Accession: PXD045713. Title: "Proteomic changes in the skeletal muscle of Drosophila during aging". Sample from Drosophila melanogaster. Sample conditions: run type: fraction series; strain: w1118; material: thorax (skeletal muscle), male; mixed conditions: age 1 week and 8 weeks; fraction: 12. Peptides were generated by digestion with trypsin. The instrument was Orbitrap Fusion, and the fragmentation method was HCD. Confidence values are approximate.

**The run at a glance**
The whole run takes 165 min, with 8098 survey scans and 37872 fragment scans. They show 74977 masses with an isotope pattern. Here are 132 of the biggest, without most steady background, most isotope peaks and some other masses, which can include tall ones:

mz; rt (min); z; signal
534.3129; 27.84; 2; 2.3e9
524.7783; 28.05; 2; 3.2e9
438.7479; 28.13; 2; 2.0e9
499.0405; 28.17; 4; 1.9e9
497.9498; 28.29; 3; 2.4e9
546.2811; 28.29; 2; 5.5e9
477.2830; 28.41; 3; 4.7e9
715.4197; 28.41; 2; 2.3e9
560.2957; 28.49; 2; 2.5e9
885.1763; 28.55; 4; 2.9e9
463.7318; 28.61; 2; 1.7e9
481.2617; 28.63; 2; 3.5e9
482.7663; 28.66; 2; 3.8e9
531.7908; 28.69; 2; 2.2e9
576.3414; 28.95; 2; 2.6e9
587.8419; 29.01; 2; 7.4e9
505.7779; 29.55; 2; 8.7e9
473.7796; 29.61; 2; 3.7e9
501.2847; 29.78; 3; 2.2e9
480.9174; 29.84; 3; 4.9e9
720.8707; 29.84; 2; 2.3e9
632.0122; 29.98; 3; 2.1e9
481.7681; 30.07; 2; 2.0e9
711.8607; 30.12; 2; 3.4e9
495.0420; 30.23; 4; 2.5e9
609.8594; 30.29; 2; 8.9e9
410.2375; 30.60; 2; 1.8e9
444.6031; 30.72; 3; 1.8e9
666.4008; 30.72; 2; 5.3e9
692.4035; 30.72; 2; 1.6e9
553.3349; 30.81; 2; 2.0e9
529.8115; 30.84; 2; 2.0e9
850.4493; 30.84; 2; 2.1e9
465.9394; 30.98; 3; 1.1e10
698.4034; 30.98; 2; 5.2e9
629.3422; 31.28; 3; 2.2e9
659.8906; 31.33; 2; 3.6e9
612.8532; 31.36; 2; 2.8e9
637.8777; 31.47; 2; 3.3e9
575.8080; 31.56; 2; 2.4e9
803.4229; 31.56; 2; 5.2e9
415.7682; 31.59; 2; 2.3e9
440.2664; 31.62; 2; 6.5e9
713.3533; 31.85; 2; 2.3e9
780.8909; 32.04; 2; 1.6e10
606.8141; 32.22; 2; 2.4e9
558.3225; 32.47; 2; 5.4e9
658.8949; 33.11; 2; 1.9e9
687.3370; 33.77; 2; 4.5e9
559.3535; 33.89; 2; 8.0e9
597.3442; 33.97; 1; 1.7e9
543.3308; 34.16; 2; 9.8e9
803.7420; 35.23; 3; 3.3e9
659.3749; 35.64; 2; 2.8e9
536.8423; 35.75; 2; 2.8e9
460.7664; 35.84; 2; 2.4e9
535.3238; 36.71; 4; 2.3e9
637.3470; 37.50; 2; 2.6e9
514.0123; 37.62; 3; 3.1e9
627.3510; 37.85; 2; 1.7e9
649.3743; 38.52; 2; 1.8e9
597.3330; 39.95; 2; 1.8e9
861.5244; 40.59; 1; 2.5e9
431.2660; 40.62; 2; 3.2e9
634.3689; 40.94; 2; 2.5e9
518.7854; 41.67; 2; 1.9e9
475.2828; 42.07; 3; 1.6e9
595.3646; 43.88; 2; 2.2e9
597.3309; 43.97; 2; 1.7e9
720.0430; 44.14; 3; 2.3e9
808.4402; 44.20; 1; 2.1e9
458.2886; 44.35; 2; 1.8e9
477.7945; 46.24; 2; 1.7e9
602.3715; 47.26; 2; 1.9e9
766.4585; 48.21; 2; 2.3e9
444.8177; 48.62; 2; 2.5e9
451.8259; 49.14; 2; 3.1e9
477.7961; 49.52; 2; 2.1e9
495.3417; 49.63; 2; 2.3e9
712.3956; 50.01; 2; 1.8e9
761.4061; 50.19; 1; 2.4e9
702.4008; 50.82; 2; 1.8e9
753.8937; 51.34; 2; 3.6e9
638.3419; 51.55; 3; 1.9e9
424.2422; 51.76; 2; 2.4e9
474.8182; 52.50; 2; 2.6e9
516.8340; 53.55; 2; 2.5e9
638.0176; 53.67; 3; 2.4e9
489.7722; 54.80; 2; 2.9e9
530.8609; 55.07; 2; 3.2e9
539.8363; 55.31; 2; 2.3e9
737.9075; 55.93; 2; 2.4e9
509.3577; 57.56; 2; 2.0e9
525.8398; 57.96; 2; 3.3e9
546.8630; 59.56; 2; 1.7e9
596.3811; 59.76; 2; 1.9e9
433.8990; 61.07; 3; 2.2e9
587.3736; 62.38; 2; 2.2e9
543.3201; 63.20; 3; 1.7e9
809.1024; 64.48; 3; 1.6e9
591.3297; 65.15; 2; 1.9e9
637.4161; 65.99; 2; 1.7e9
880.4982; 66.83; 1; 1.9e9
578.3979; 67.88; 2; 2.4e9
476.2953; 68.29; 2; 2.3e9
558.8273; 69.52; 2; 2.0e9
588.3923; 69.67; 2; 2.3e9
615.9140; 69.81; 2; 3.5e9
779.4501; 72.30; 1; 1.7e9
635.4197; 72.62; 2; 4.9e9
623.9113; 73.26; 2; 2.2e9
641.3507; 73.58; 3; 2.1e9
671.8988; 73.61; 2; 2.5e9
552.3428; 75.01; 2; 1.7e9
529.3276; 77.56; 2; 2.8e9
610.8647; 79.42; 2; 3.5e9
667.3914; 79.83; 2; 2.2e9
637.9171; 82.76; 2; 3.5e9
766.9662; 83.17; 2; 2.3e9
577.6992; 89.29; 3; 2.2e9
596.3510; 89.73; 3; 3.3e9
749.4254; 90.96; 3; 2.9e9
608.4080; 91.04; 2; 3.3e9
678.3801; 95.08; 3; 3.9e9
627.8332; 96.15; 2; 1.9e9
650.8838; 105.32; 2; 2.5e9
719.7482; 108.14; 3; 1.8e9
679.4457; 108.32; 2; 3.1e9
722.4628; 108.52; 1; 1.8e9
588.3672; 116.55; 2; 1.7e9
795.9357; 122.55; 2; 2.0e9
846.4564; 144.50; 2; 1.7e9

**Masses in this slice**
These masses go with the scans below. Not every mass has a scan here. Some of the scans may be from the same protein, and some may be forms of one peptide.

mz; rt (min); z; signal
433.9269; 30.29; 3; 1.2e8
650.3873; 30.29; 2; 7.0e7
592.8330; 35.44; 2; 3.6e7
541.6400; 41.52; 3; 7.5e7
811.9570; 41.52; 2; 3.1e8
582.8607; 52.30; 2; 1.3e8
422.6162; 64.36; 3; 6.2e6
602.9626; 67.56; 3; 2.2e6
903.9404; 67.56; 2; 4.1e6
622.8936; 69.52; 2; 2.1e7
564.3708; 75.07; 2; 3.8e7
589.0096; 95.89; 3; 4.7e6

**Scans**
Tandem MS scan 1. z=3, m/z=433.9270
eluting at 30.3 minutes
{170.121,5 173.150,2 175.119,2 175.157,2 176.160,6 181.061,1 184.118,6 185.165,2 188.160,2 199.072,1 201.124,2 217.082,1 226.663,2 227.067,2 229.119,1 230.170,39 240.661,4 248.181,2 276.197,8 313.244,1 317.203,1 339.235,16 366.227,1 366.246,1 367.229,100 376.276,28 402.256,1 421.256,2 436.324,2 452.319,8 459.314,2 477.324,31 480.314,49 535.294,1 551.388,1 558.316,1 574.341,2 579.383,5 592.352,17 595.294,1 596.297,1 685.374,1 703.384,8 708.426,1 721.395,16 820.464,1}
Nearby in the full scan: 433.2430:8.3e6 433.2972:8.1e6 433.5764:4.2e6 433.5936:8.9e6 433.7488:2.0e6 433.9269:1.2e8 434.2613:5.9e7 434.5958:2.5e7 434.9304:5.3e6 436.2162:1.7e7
Annotated peaks: y_1 +K[+229.1629] at 376.276; y_2 +T at 477.324; y_3 +D at 592.352; y_4 +E at 721.395; y_5 +V at 820.464; b_1 +[+229.1629]-H at 367.229; b_1²⁺ at 184.118; b_2 +L at 480.314; b_2²⁺ at 240.661; b_3 +V at 579.383; b_4 +E at 708.426; y_2-H2O at 459.314; y_3-H2O at 574.341; y_4-H2O at 703.384; a_1 at 339.235; a_2 at 452.319; a_3 at 551.388; internal DT-H2O at 199.072; internal VE-CO at 201.124; internal DT at 217.082; internal VE at 229.119; tag ion at 230.170
Possible peptides:
#1 [+229.1629]-HLVEDTK[+229.1629] (99%)
From: 205 kDa microtubule-associated protein (Map205, P23226)

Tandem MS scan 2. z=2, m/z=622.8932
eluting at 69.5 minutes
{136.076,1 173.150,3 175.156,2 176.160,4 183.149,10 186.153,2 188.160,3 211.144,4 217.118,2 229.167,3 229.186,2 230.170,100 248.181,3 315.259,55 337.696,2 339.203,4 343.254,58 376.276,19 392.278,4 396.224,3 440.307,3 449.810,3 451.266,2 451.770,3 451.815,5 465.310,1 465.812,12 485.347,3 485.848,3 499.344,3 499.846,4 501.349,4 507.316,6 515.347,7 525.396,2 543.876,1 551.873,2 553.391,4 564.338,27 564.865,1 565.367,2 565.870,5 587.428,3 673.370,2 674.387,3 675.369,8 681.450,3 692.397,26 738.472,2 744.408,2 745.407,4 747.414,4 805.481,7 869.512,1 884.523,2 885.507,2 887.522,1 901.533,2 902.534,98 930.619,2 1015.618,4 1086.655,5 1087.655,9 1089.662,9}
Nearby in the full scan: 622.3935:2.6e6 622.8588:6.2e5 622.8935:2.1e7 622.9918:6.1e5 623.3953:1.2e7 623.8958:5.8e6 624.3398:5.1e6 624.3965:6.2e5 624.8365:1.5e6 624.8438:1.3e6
Annotated peaks: y_1 +K[+229.1629] at 376.276; y_2 +M at 507.316; y_3 +G at 564.338; y_4 +Q at 692.397; y_5 +I at 805.481; y_6 +P at 902.534; y_6²⁺ at 451.770; b_1 +[+229.1629]-I at 343.254; b_2 +P at 440.307; b_3 +I at 553.391; b_4 +Q at 681.450; b_5 +G at 738.472; b_6 +M at 869.512; y_4-H2O at 674.387; y_4-NH3 at 675.369; y_6-NH3 at 885.507; a_1 at 315.259; a_3 at 525.396; internal PI-CO at 183.149; internal PI at 211.144; internal PIQ at 339.203; internal PIQG at 396.224; tag ion at 230.170
Possible peptides:
#1 [+229.1629]-IPIQGMK[+229.1629] (99%)
From: HECT and RLD domain containing E3 ubiquitin ligase 4, isoform C (Herc4, E8NHA2)

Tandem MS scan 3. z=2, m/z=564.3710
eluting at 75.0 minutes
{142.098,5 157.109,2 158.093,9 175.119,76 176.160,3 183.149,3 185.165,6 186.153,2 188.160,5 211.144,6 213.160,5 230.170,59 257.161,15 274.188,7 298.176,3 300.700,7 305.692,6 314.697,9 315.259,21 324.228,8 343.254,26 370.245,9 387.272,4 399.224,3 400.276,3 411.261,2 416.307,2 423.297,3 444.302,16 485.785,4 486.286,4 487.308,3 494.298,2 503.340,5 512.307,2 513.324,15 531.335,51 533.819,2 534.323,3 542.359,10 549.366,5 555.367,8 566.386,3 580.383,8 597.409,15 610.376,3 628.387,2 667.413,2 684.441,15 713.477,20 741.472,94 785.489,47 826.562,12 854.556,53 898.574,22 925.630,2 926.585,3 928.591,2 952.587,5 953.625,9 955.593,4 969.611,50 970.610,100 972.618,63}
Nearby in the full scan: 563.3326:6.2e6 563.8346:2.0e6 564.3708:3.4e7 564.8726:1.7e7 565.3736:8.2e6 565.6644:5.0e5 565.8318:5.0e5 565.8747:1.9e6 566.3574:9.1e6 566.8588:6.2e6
Annotated peaks: y_1 +R at 175.119; y_2 +V at 274.188; y_3 +L at 387.272; y_5 +PL at 597.409; y_6 +S at 684.441; y_7 +T at 785.489; b_1 +[+229.1629]-L at 343.254; b_2 +T at 444.302; b_3 +S at 531.335; b_4 +P at 628.387; b_5 +L at 741.472; b_6 +L at 854.556; b_7 +V at 953.625; y_1-H2O at 157.109; y_1-NH3 at 158.093; y_2-NH3 at 257.161; y_3-NH3 at 370.245; y_5-NH3 at 580.383; y_6-NH3 at 667.413; b_3-H2O at 513.324; b_4-H2O at 610.376; a_1 at 315.259; a_2 at 416.307; a_3 at 503.340; a_5 at 713.477; a_6 at 826.562; a_7 at 925.630; precursor-H2O²⁺ at 555.367; internal PL-CO at 183.149; internal LV-CO at 185.165; internal PL at 211.144; internal LV at 213.160; internal SPL at 298.176; internal PLL at 324.228; internal TSPL at 399.224; internal SPLL at 411.261; internal PLLV at 423.297; tag ion at 230.170
Possible peptides:
#1 [+229.1629]-LTSPLLVR (99%)
From: Blistery, isoform A (by, Q9VHC3)

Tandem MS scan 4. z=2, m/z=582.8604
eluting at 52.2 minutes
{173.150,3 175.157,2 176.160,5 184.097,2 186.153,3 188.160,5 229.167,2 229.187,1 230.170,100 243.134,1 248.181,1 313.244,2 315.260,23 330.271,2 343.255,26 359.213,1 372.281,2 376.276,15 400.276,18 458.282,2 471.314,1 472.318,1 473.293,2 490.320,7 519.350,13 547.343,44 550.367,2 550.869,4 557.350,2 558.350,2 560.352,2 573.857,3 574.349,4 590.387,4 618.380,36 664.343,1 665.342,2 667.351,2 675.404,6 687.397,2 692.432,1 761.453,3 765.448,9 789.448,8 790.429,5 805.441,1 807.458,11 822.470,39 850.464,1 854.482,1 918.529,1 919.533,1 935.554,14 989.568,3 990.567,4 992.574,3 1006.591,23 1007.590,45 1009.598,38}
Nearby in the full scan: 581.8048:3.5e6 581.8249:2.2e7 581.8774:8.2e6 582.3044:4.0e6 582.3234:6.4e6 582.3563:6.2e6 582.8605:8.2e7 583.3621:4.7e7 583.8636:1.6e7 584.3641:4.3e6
Annotated peaks: y_1 +K[+229.1629] at 376.276; y_2 +N at 490.320; y_5 +FAG at 765.448; y_6 +G at 822.470; b_1 +[+229.1629]-L at 343.255; b_2 +G at 400.276; b_3 +F at 547.343; b_4 +A at 618.380; b_5 +G at 675.404; b_6 +N at 789.448; y_2-NH3 at 473.293; y_6-NH3 at 805.441; a_1 at 315.260; a_2 at 372.281; a_3 at 519.350; a_4 at 590.387; a_6 at 761.453; precursor-H2O²⁺ at 573.857; precursor-NH3²⁺ at 574.349; tag ion at 230.170
Possible peptides:
#1 [+229.1629]-LGFAGNK[+229.1629] (99%)
From: Actin-related protein 3 (Arp3, P32392)

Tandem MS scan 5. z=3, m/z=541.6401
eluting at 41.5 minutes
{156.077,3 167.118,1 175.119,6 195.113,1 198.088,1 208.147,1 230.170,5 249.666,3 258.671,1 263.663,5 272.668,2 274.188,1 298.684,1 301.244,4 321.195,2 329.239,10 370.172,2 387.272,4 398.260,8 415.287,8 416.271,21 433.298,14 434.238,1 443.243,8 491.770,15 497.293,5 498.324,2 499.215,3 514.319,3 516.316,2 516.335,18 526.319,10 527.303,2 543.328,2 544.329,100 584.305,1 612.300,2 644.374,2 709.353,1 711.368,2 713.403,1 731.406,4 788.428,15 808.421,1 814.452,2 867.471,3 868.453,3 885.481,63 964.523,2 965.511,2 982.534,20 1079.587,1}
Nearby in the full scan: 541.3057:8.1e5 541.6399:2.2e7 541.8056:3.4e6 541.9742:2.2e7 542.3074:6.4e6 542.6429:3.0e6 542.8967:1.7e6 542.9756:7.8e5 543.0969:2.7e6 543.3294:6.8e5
Annotated peaks: y_1 +R at 175.119; y_2 +V at 274.188; y_3 +L at 387.272; y_4 +E at 516.316; y_5 +Q at 644.374; y_6 +S at 731.406; y_7 +G at 788.428; y_8 +P at 885.481; y_8²⁺ at 443.243; y_9 +P at 982.534; y_9²⁺ at 491.770; y_10 +P at 1079.587; b_1 +[+229.1629]-V at 329.239; b_2 +S at 416.271; b_3 +Q at 544.329; y_8-H2O at 867.471; y_8-NH3 at 868.453; y_8-H2O²⁺ at 434.238; y_9-H2O at 964.523; y_9-NH3 at 965.511; b_2-H2O at 398.260; b_3-H2O at 526.319; b_3-NH3 at 527.303; a_1 at 301.244; a_3 at 516.335; internal PP-CO at 167.118; internal PP at 195.113; internal PGSQ at 370.172; internal PGSQE at 499.215; internal PGSQEL at 612.300; tag ion at 230.170
Possible peptides:
#1 [+229.1629]-VSQPPPGSQELVR (99%)
From: Blistery, isoform A (by, Q9VHC3)

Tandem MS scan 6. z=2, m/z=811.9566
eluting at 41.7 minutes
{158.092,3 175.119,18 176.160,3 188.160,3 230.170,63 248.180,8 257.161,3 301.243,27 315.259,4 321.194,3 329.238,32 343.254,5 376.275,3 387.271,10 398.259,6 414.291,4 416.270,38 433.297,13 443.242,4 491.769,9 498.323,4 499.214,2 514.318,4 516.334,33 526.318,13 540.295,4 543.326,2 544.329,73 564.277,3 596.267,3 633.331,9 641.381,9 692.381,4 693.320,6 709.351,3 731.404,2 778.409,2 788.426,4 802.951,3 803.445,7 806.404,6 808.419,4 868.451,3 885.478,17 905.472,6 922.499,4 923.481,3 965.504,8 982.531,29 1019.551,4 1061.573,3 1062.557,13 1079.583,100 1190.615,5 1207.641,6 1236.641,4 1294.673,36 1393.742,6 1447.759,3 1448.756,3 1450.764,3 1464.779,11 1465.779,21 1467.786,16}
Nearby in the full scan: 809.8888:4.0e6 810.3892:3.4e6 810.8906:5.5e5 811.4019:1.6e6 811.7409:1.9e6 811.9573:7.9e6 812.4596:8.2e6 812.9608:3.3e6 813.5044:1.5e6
The same neutral mass as scan 5, at another charge and at about the same time. The peaks in common include scan 5's y_3, y_6, y_7, y_8, y_8²⁺, y_9, y_9²⁺ and y_10.
Annotated peaks: y_1 +R at 175.119; y_3 +LV at 387.271; y_6 +SQE at 731.404; y_7 +G at 788.426; y_8 +P at 885.478; y_8²⁺ at 443.242; y_9 +P at 982.531; y_9²⁺ at 491.769; y_10 +P at 1079.583; y_10²⁺ at 540.295; y_11 +Q at 1207.641; y_12 +S at 1294.673; b_1 +[+229.1629]-V at 329.238; b_2 +S at 416.270; b_3 +Q at 544.329; b_4 +P at 641.381; b_10 at 1236.641; y_1-NH3 at 158.092; y_2-NH3 at 257.161; y_8-NH3 at 868.451; y_9-NH3 at 965.504; y_10-H2O at 1061.573; y_10-NH3 at 1062.557; y_11-NH3 at 1190.615; b_2-H2O at 398.259; b_3-H2O at 526.318; a_1 at 301.243; a_3 at 516.334; precursor-H2O²⁺ at 802.951; precursor-NH3²⁺ at 803.445; internal PGSQE at 499.214; internal PPPGSQ at 564.277; internal PPGSQE at 596.267; tag ion at 230.170
Possible peptides:
#1 [+229.1629]-VSQPPPGSQELVR (99%)
From: Blistery, isoform A (by, Q9VHC3)

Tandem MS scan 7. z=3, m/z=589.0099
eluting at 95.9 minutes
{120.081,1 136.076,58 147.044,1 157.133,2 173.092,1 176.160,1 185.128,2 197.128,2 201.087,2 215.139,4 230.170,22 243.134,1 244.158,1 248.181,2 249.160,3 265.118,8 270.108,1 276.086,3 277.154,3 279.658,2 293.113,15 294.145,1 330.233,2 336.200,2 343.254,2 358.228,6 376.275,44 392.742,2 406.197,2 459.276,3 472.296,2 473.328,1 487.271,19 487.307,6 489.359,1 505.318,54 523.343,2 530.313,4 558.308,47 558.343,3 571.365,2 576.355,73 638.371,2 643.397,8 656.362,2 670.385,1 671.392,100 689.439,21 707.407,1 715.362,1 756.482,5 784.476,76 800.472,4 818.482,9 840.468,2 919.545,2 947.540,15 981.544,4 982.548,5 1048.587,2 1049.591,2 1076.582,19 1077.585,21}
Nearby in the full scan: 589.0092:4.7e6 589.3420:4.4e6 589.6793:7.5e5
Annotated peaks: y_1 +K[+229.1629] at 376.275; y_2 +E at 505.318; y_3 +A at 576.355; y_4 +I at 689.439; y_5 +E at 818.482; y_6 +Y at 981.544; b_1 +[+229.1629]-Q at 358.228; b_2 +E at 487.271; b_3 +A at 558.308; b_4 +L at 671.392; b_5 +I at 784.476; b_6 +Y at 947.540; b_7 +E at 1076.582; y_2-H2O at 487.307; y_2-H2O²⁺ at 244.158; y_3-H2O at 558.343; y_5-H2O at 800.472; a_1 at 330.233; a_2 at 459.276; a_3 at 530.313; a_4 at 643.397; a_5 at 756.482; a_6 at 919.545; a_7 at 1048.587; internal AL-CO at 157.133; internal EA-CO at 173.092; internal AL at 185.128; internal EA at 201.087; internal EI-CO at 215.139; internal EI at 243.134; internal IY-CO at 249.160; internal YE-CO at 265.118; internal IY at 277.154; internal YE at 293.113; internal IYE at 406.197; immonium Y at 136.076; tag ion at 230.170; y_6 M+1 at 982.548; a_7 M+1 at 1049.591; b_7 M+1 at 1077.585
Possible peptides:
#1 [+229.1629]-QEALIYEIAEK[+229.1629] (99%)
From: Alkylglycerone-phosphate synthase (Agps, Q9V778)

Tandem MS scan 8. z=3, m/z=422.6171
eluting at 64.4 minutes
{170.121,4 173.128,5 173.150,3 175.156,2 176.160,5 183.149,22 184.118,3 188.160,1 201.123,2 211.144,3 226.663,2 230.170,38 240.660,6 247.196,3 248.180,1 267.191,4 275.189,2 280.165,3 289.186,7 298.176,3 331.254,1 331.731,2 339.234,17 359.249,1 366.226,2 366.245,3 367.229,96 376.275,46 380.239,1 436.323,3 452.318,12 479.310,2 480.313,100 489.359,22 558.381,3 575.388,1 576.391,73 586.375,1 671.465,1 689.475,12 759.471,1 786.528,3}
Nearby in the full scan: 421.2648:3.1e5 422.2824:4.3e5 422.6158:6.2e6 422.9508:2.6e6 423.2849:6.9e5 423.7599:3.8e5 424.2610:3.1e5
Annotated peaks: y_1 +K[+229.1629] at 376.275; y_2 +L at 489.359; y_3 +S at 576.391; y_4 +I at 689.475; y_5 +P at 786.528; b_1 +[+229.1629]-H at 367.229; b_1²⁺ at 184.118; b_2 +L at 480.313; b_2²⁺ at 240.660; b_3²⁺ +P at 289.186; y_1-NH3 at 359.249; y_3-H2O at 558.381; y_4-H2O at 671.465; b_5-H2O at 759.471; b_5-H2O²⁺ at 380.239; a_1 at 339.234; a_2 at 452.318; internal IS-CO at 173.128; internal LP-CO at 183.149; internal IS at 201.123; internal LP at 211.144; internal PIS-H2O at 280.165; internal PIS at 298.176; tag ion at 230.170
Possible peptides:
#1 [+229.1629]-HLPISLK[+229.1629] (99%)
From: GH26575p (Nepl12, Q9VH96)

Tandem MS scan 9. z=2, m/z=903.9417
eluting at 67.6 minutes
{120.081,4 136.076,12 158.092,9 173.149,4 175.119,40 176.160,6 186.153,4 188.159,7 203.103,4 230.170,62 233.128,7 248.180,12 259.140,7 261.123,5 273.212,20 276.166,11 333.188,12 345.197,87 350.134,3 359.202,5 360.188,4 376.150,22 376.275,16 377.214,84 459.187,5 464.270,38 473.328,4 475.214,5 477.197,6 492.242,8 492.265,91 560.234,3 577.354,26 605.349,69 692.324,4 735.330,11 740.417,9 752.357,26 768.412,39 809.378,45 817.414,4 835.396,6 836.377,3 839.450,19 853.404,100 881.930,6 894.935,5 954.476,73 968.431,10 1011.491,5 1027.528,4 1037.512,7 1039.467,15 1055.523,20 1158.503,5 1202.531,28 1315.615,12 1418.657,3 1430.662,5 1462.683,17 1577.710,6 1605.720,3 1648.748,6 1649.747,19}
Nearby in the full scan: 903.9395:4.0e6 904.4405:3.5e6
Annotated peaks: y_1 +R at 175.119; y_2 +T at 276.166; y_3 +T at 377.214; y_4 +D at 492.242; y_6 +PY at 752.357; y_7 +T at 853.404; y_8 +D at 968.431; y_9 +A at 1039.467; y_10 +Y at 1202.531; y_12 +FI at 1462.683; b_1 +[+229.1629]-D at 345.197; b_2 +F at 492.265; b_3 +I at 605.349; b_4 +Y at 768.412; b_5 +A at 839.450; b_6 +D at 954.476; b_7 +T at 1055.523; b_10 +PYD at 1430.662; y_1-NH3 at 158.092; y_2-NH3 at 259.140; y_3-H2O at 359.202; y_3-NH3 at 360.188; y_4-NH3 at 475.214; y_6-NH3 at 735.330; y_7-H2O at 835.396; y_7-NH3 at 836.377; b_7-H2O at 1037.512; a_2 at 464.270; a_3 at 577.354; a_4 at 740.417; a_7 at 1027.528; precursor-H2O²⁺ at 894.935; internal TT at 203.103; internal PY-CO at 233.128; internal PY at 261.123; internal YAD at 350.134; internal PYD at 376.150; internal DTPY at 477.197; immonium F at 120.081; immonium Y at 136.076; tag ion at 230.170
Possible peptides:
#1 [+229.1629]-DFIYADTPYDTTR (99%)
From: ADP-ribosylarginine hydrolase CG3568 (CG3568, Q9W4J9)

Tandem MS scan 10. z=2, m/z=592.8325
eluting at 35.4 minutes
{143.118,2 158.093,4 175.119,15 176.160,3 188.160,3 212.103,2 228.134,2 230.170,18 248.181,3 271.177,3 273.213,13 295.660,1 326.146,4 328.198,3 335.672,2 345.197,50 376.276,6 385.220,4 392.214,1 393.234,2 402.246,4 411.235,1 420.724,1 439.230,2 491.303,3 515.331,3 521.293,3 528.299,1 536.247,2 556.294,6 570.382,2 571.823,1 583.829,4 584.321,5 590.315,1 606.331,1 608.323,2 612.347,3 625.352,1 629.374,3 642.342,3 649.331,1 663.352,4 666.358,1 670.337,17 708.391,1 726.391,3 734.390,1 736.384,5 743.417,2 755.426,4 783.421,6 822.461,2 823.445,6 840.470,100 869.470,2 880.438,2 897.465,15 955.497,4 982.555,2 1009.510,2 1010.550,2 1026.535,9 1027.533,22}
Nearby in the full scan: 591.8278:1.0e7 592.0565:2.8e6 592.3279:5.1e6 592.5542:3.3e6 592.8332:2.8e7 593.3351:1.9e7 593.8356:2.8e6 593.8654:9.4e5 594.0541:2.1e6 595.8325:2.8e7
Annotated peaks: y_1 +R at 175.119; y_4 +GGI at 402.246; y_5 +L at 515.331; y_6 +N at 629.374; y_7 +N at 743.417; y_8 +P at 840.470; b_1 +[+229.1629]-D at 345.197; b_3 +PN at 556.294; b_4 +N at 670.337; b_5 +L at 783.421; b_7 +GG at 897.465; b_8 +I at 1010.550; y_1-NH3 at 158.093; y_2-NH3 at 271.177; y_3-NH3 at 328.198; y_4-NH3 at 385.220; y_6-NH3 at 612.347; y_7-NH3 at 726.391; y_8-NH3 at 823.445; b_7-NH3 at 880.438; a_3 at 528.299; a_4 at 642.342; a_5 at 755.426; a_7 at 869.470; a_8 at 982.555; precursor-H2O²⁺ at 583.829; precursor-NH3²⁺ at 584.321; internal PN at 212.103; internal NL at 228.134; internal PNN at 326.146; internal PNNL at 439.230; tag ion at 230.170
Possible peptides:
#1 [+229.1629]-DPNNLGGIR (99%)
From: RH02303p (Dmel\CG9837, Q9VHK9)

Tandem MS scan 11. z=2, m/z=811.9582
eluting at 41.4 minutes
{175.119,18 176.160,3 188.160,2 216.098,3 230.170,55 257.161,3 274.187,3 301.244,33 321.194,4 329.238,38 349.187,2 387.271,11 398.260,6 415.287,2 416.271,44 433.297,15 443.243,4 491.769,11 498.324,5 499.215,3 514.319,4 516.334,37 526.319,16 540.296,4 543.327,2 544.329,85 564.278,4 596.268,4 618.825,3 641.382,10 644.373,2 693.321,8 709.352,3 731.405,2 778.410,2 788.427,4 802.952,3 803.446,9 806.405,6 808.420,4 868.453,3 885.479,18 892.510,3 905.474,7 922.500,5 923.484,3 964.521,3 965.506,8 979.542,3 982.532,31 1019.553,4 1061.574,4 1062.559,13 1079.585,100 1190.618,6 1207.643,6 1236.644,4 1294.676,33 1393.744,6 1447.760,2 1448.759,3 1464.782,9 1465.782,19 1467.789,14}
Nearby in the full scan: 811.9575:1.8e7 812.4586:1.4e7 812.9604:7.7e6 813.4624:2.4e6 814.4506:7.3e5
The same precursor as scan 6 and at about the same time. Recurring here: that scan's y_8, y_8²⁺, y_9, y_9²⁺, y_10, y_10²⁺, y_11 and y_12.
Annotated peaks: y_1 +R at 175.119; y_2 +V at 274.187; y_3 +L at 387.271; y_5 +QE at 644.373; y_6 +S at 731.405; y_7 +G at 788.427; y_8 +P at 885.479; y_8²⁺ at 443.243; y_9 +P at 982.532; y_9²⁺ at 491.769; y_10 +P at 1079.585; y_10²⁺ at 540.296; y_11 +Q at 1207.643; y_12 +S at 1294.676; b_1 +[+229.1629]-V at 329.238; b_2 +S at 416.271; b_3 +Q at 544.329; b_4 +P at 641.382; b_7 +PPG at 892.510; b_8 +S at 979.542; b_10 +QE at 1236.644; y_2-NH3 at 257.161; y_8-NH3 at 868.453; y_9-H2O at 964.521; y_9-NH3 at 965.506; y_10-H2O at 1061.574; y_10-NH3 at 1062.559; y_11-NH3 at 1190.618; b_2-H2O at 398.260; b_3-H2O at 526.319; a_1 at 301.244; a_3 at 516.334; precursor-H2O²⁺ at 802.952; precursor-NH3²⁺ at 803.446; internal SQ at 216.098; internal PPPG at 349.187; internal PGSQE at 499.215; internal PPPGSQ at 564.278; internal PPGSQE at 596.268; tag ion at 230.170
Possible peptides:
#1 [+229.1629]-VSQPPPGSQELVR (99%)
From: Blistery, isoform A (by, Q9VHC3)

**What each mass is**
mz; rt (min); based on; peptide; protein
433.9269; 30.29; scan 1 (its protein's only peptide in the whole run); [+229.1629]-HLVEDTK[+229.1629]; Map205 (rests on one peptide)
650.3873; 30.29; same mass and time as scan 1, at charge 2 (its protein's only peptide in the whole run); [+229.1629]-HLVEDTK[+229.1629]; Map205 (rests on one peptide)
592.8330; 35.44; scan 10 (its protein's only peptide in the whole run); [+229.1629]-DPNNLGGIR; RH02303p (Q9VHK9) (rests on one peptide)
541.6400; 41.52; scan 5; [+229.1629]-VSQPPPGSQELVR; Blistery, isoform A (Q9VHC3)
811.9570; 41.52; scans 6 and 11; [+229.1629]-VSQPPPGSQELVR; Blistery, isoform A (Q9VHC3)
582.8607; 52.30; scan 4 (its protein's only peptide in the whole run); [+229.1629]-LGFAGNK[+229.1629]; Arp3 (rests on one peptide)
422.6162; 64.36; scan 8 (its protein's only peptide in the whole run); [+229.1629]-HLPISLK[+229.1629]; Nepl12 (rests on one peptide)
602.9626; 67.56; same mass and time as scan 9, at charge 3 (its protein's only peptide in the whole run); [+229.1629]-DFIYADTPYDTTR; CG3568 (rests on one peptide)
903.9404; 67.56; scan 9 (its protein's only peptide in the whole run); [+229.1629]-DFIYADTPYDTTR; CG3568 (rests on one peptide)
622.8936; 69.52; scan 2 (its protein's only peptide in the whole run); [+229.1629]-IPIQGMK[+229.1629]; Herc4 (rests on one peptide)
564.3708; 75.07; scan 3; [+229.1629]-LTSPLLVR; Blistery, isoform A (Q9VHC3)
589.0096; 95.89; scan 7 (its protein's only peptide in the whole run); [+229.1629]-QEALIYEIAEK[+229.1629]; Agps (rests on one peptide)

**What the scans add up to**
- Scans 3, 5, 6 and 11: 2 peptides of Blistery, isoform A (by, Q9VHC3). These scans cover residues 131-138 and 498-510 of its 720 residues.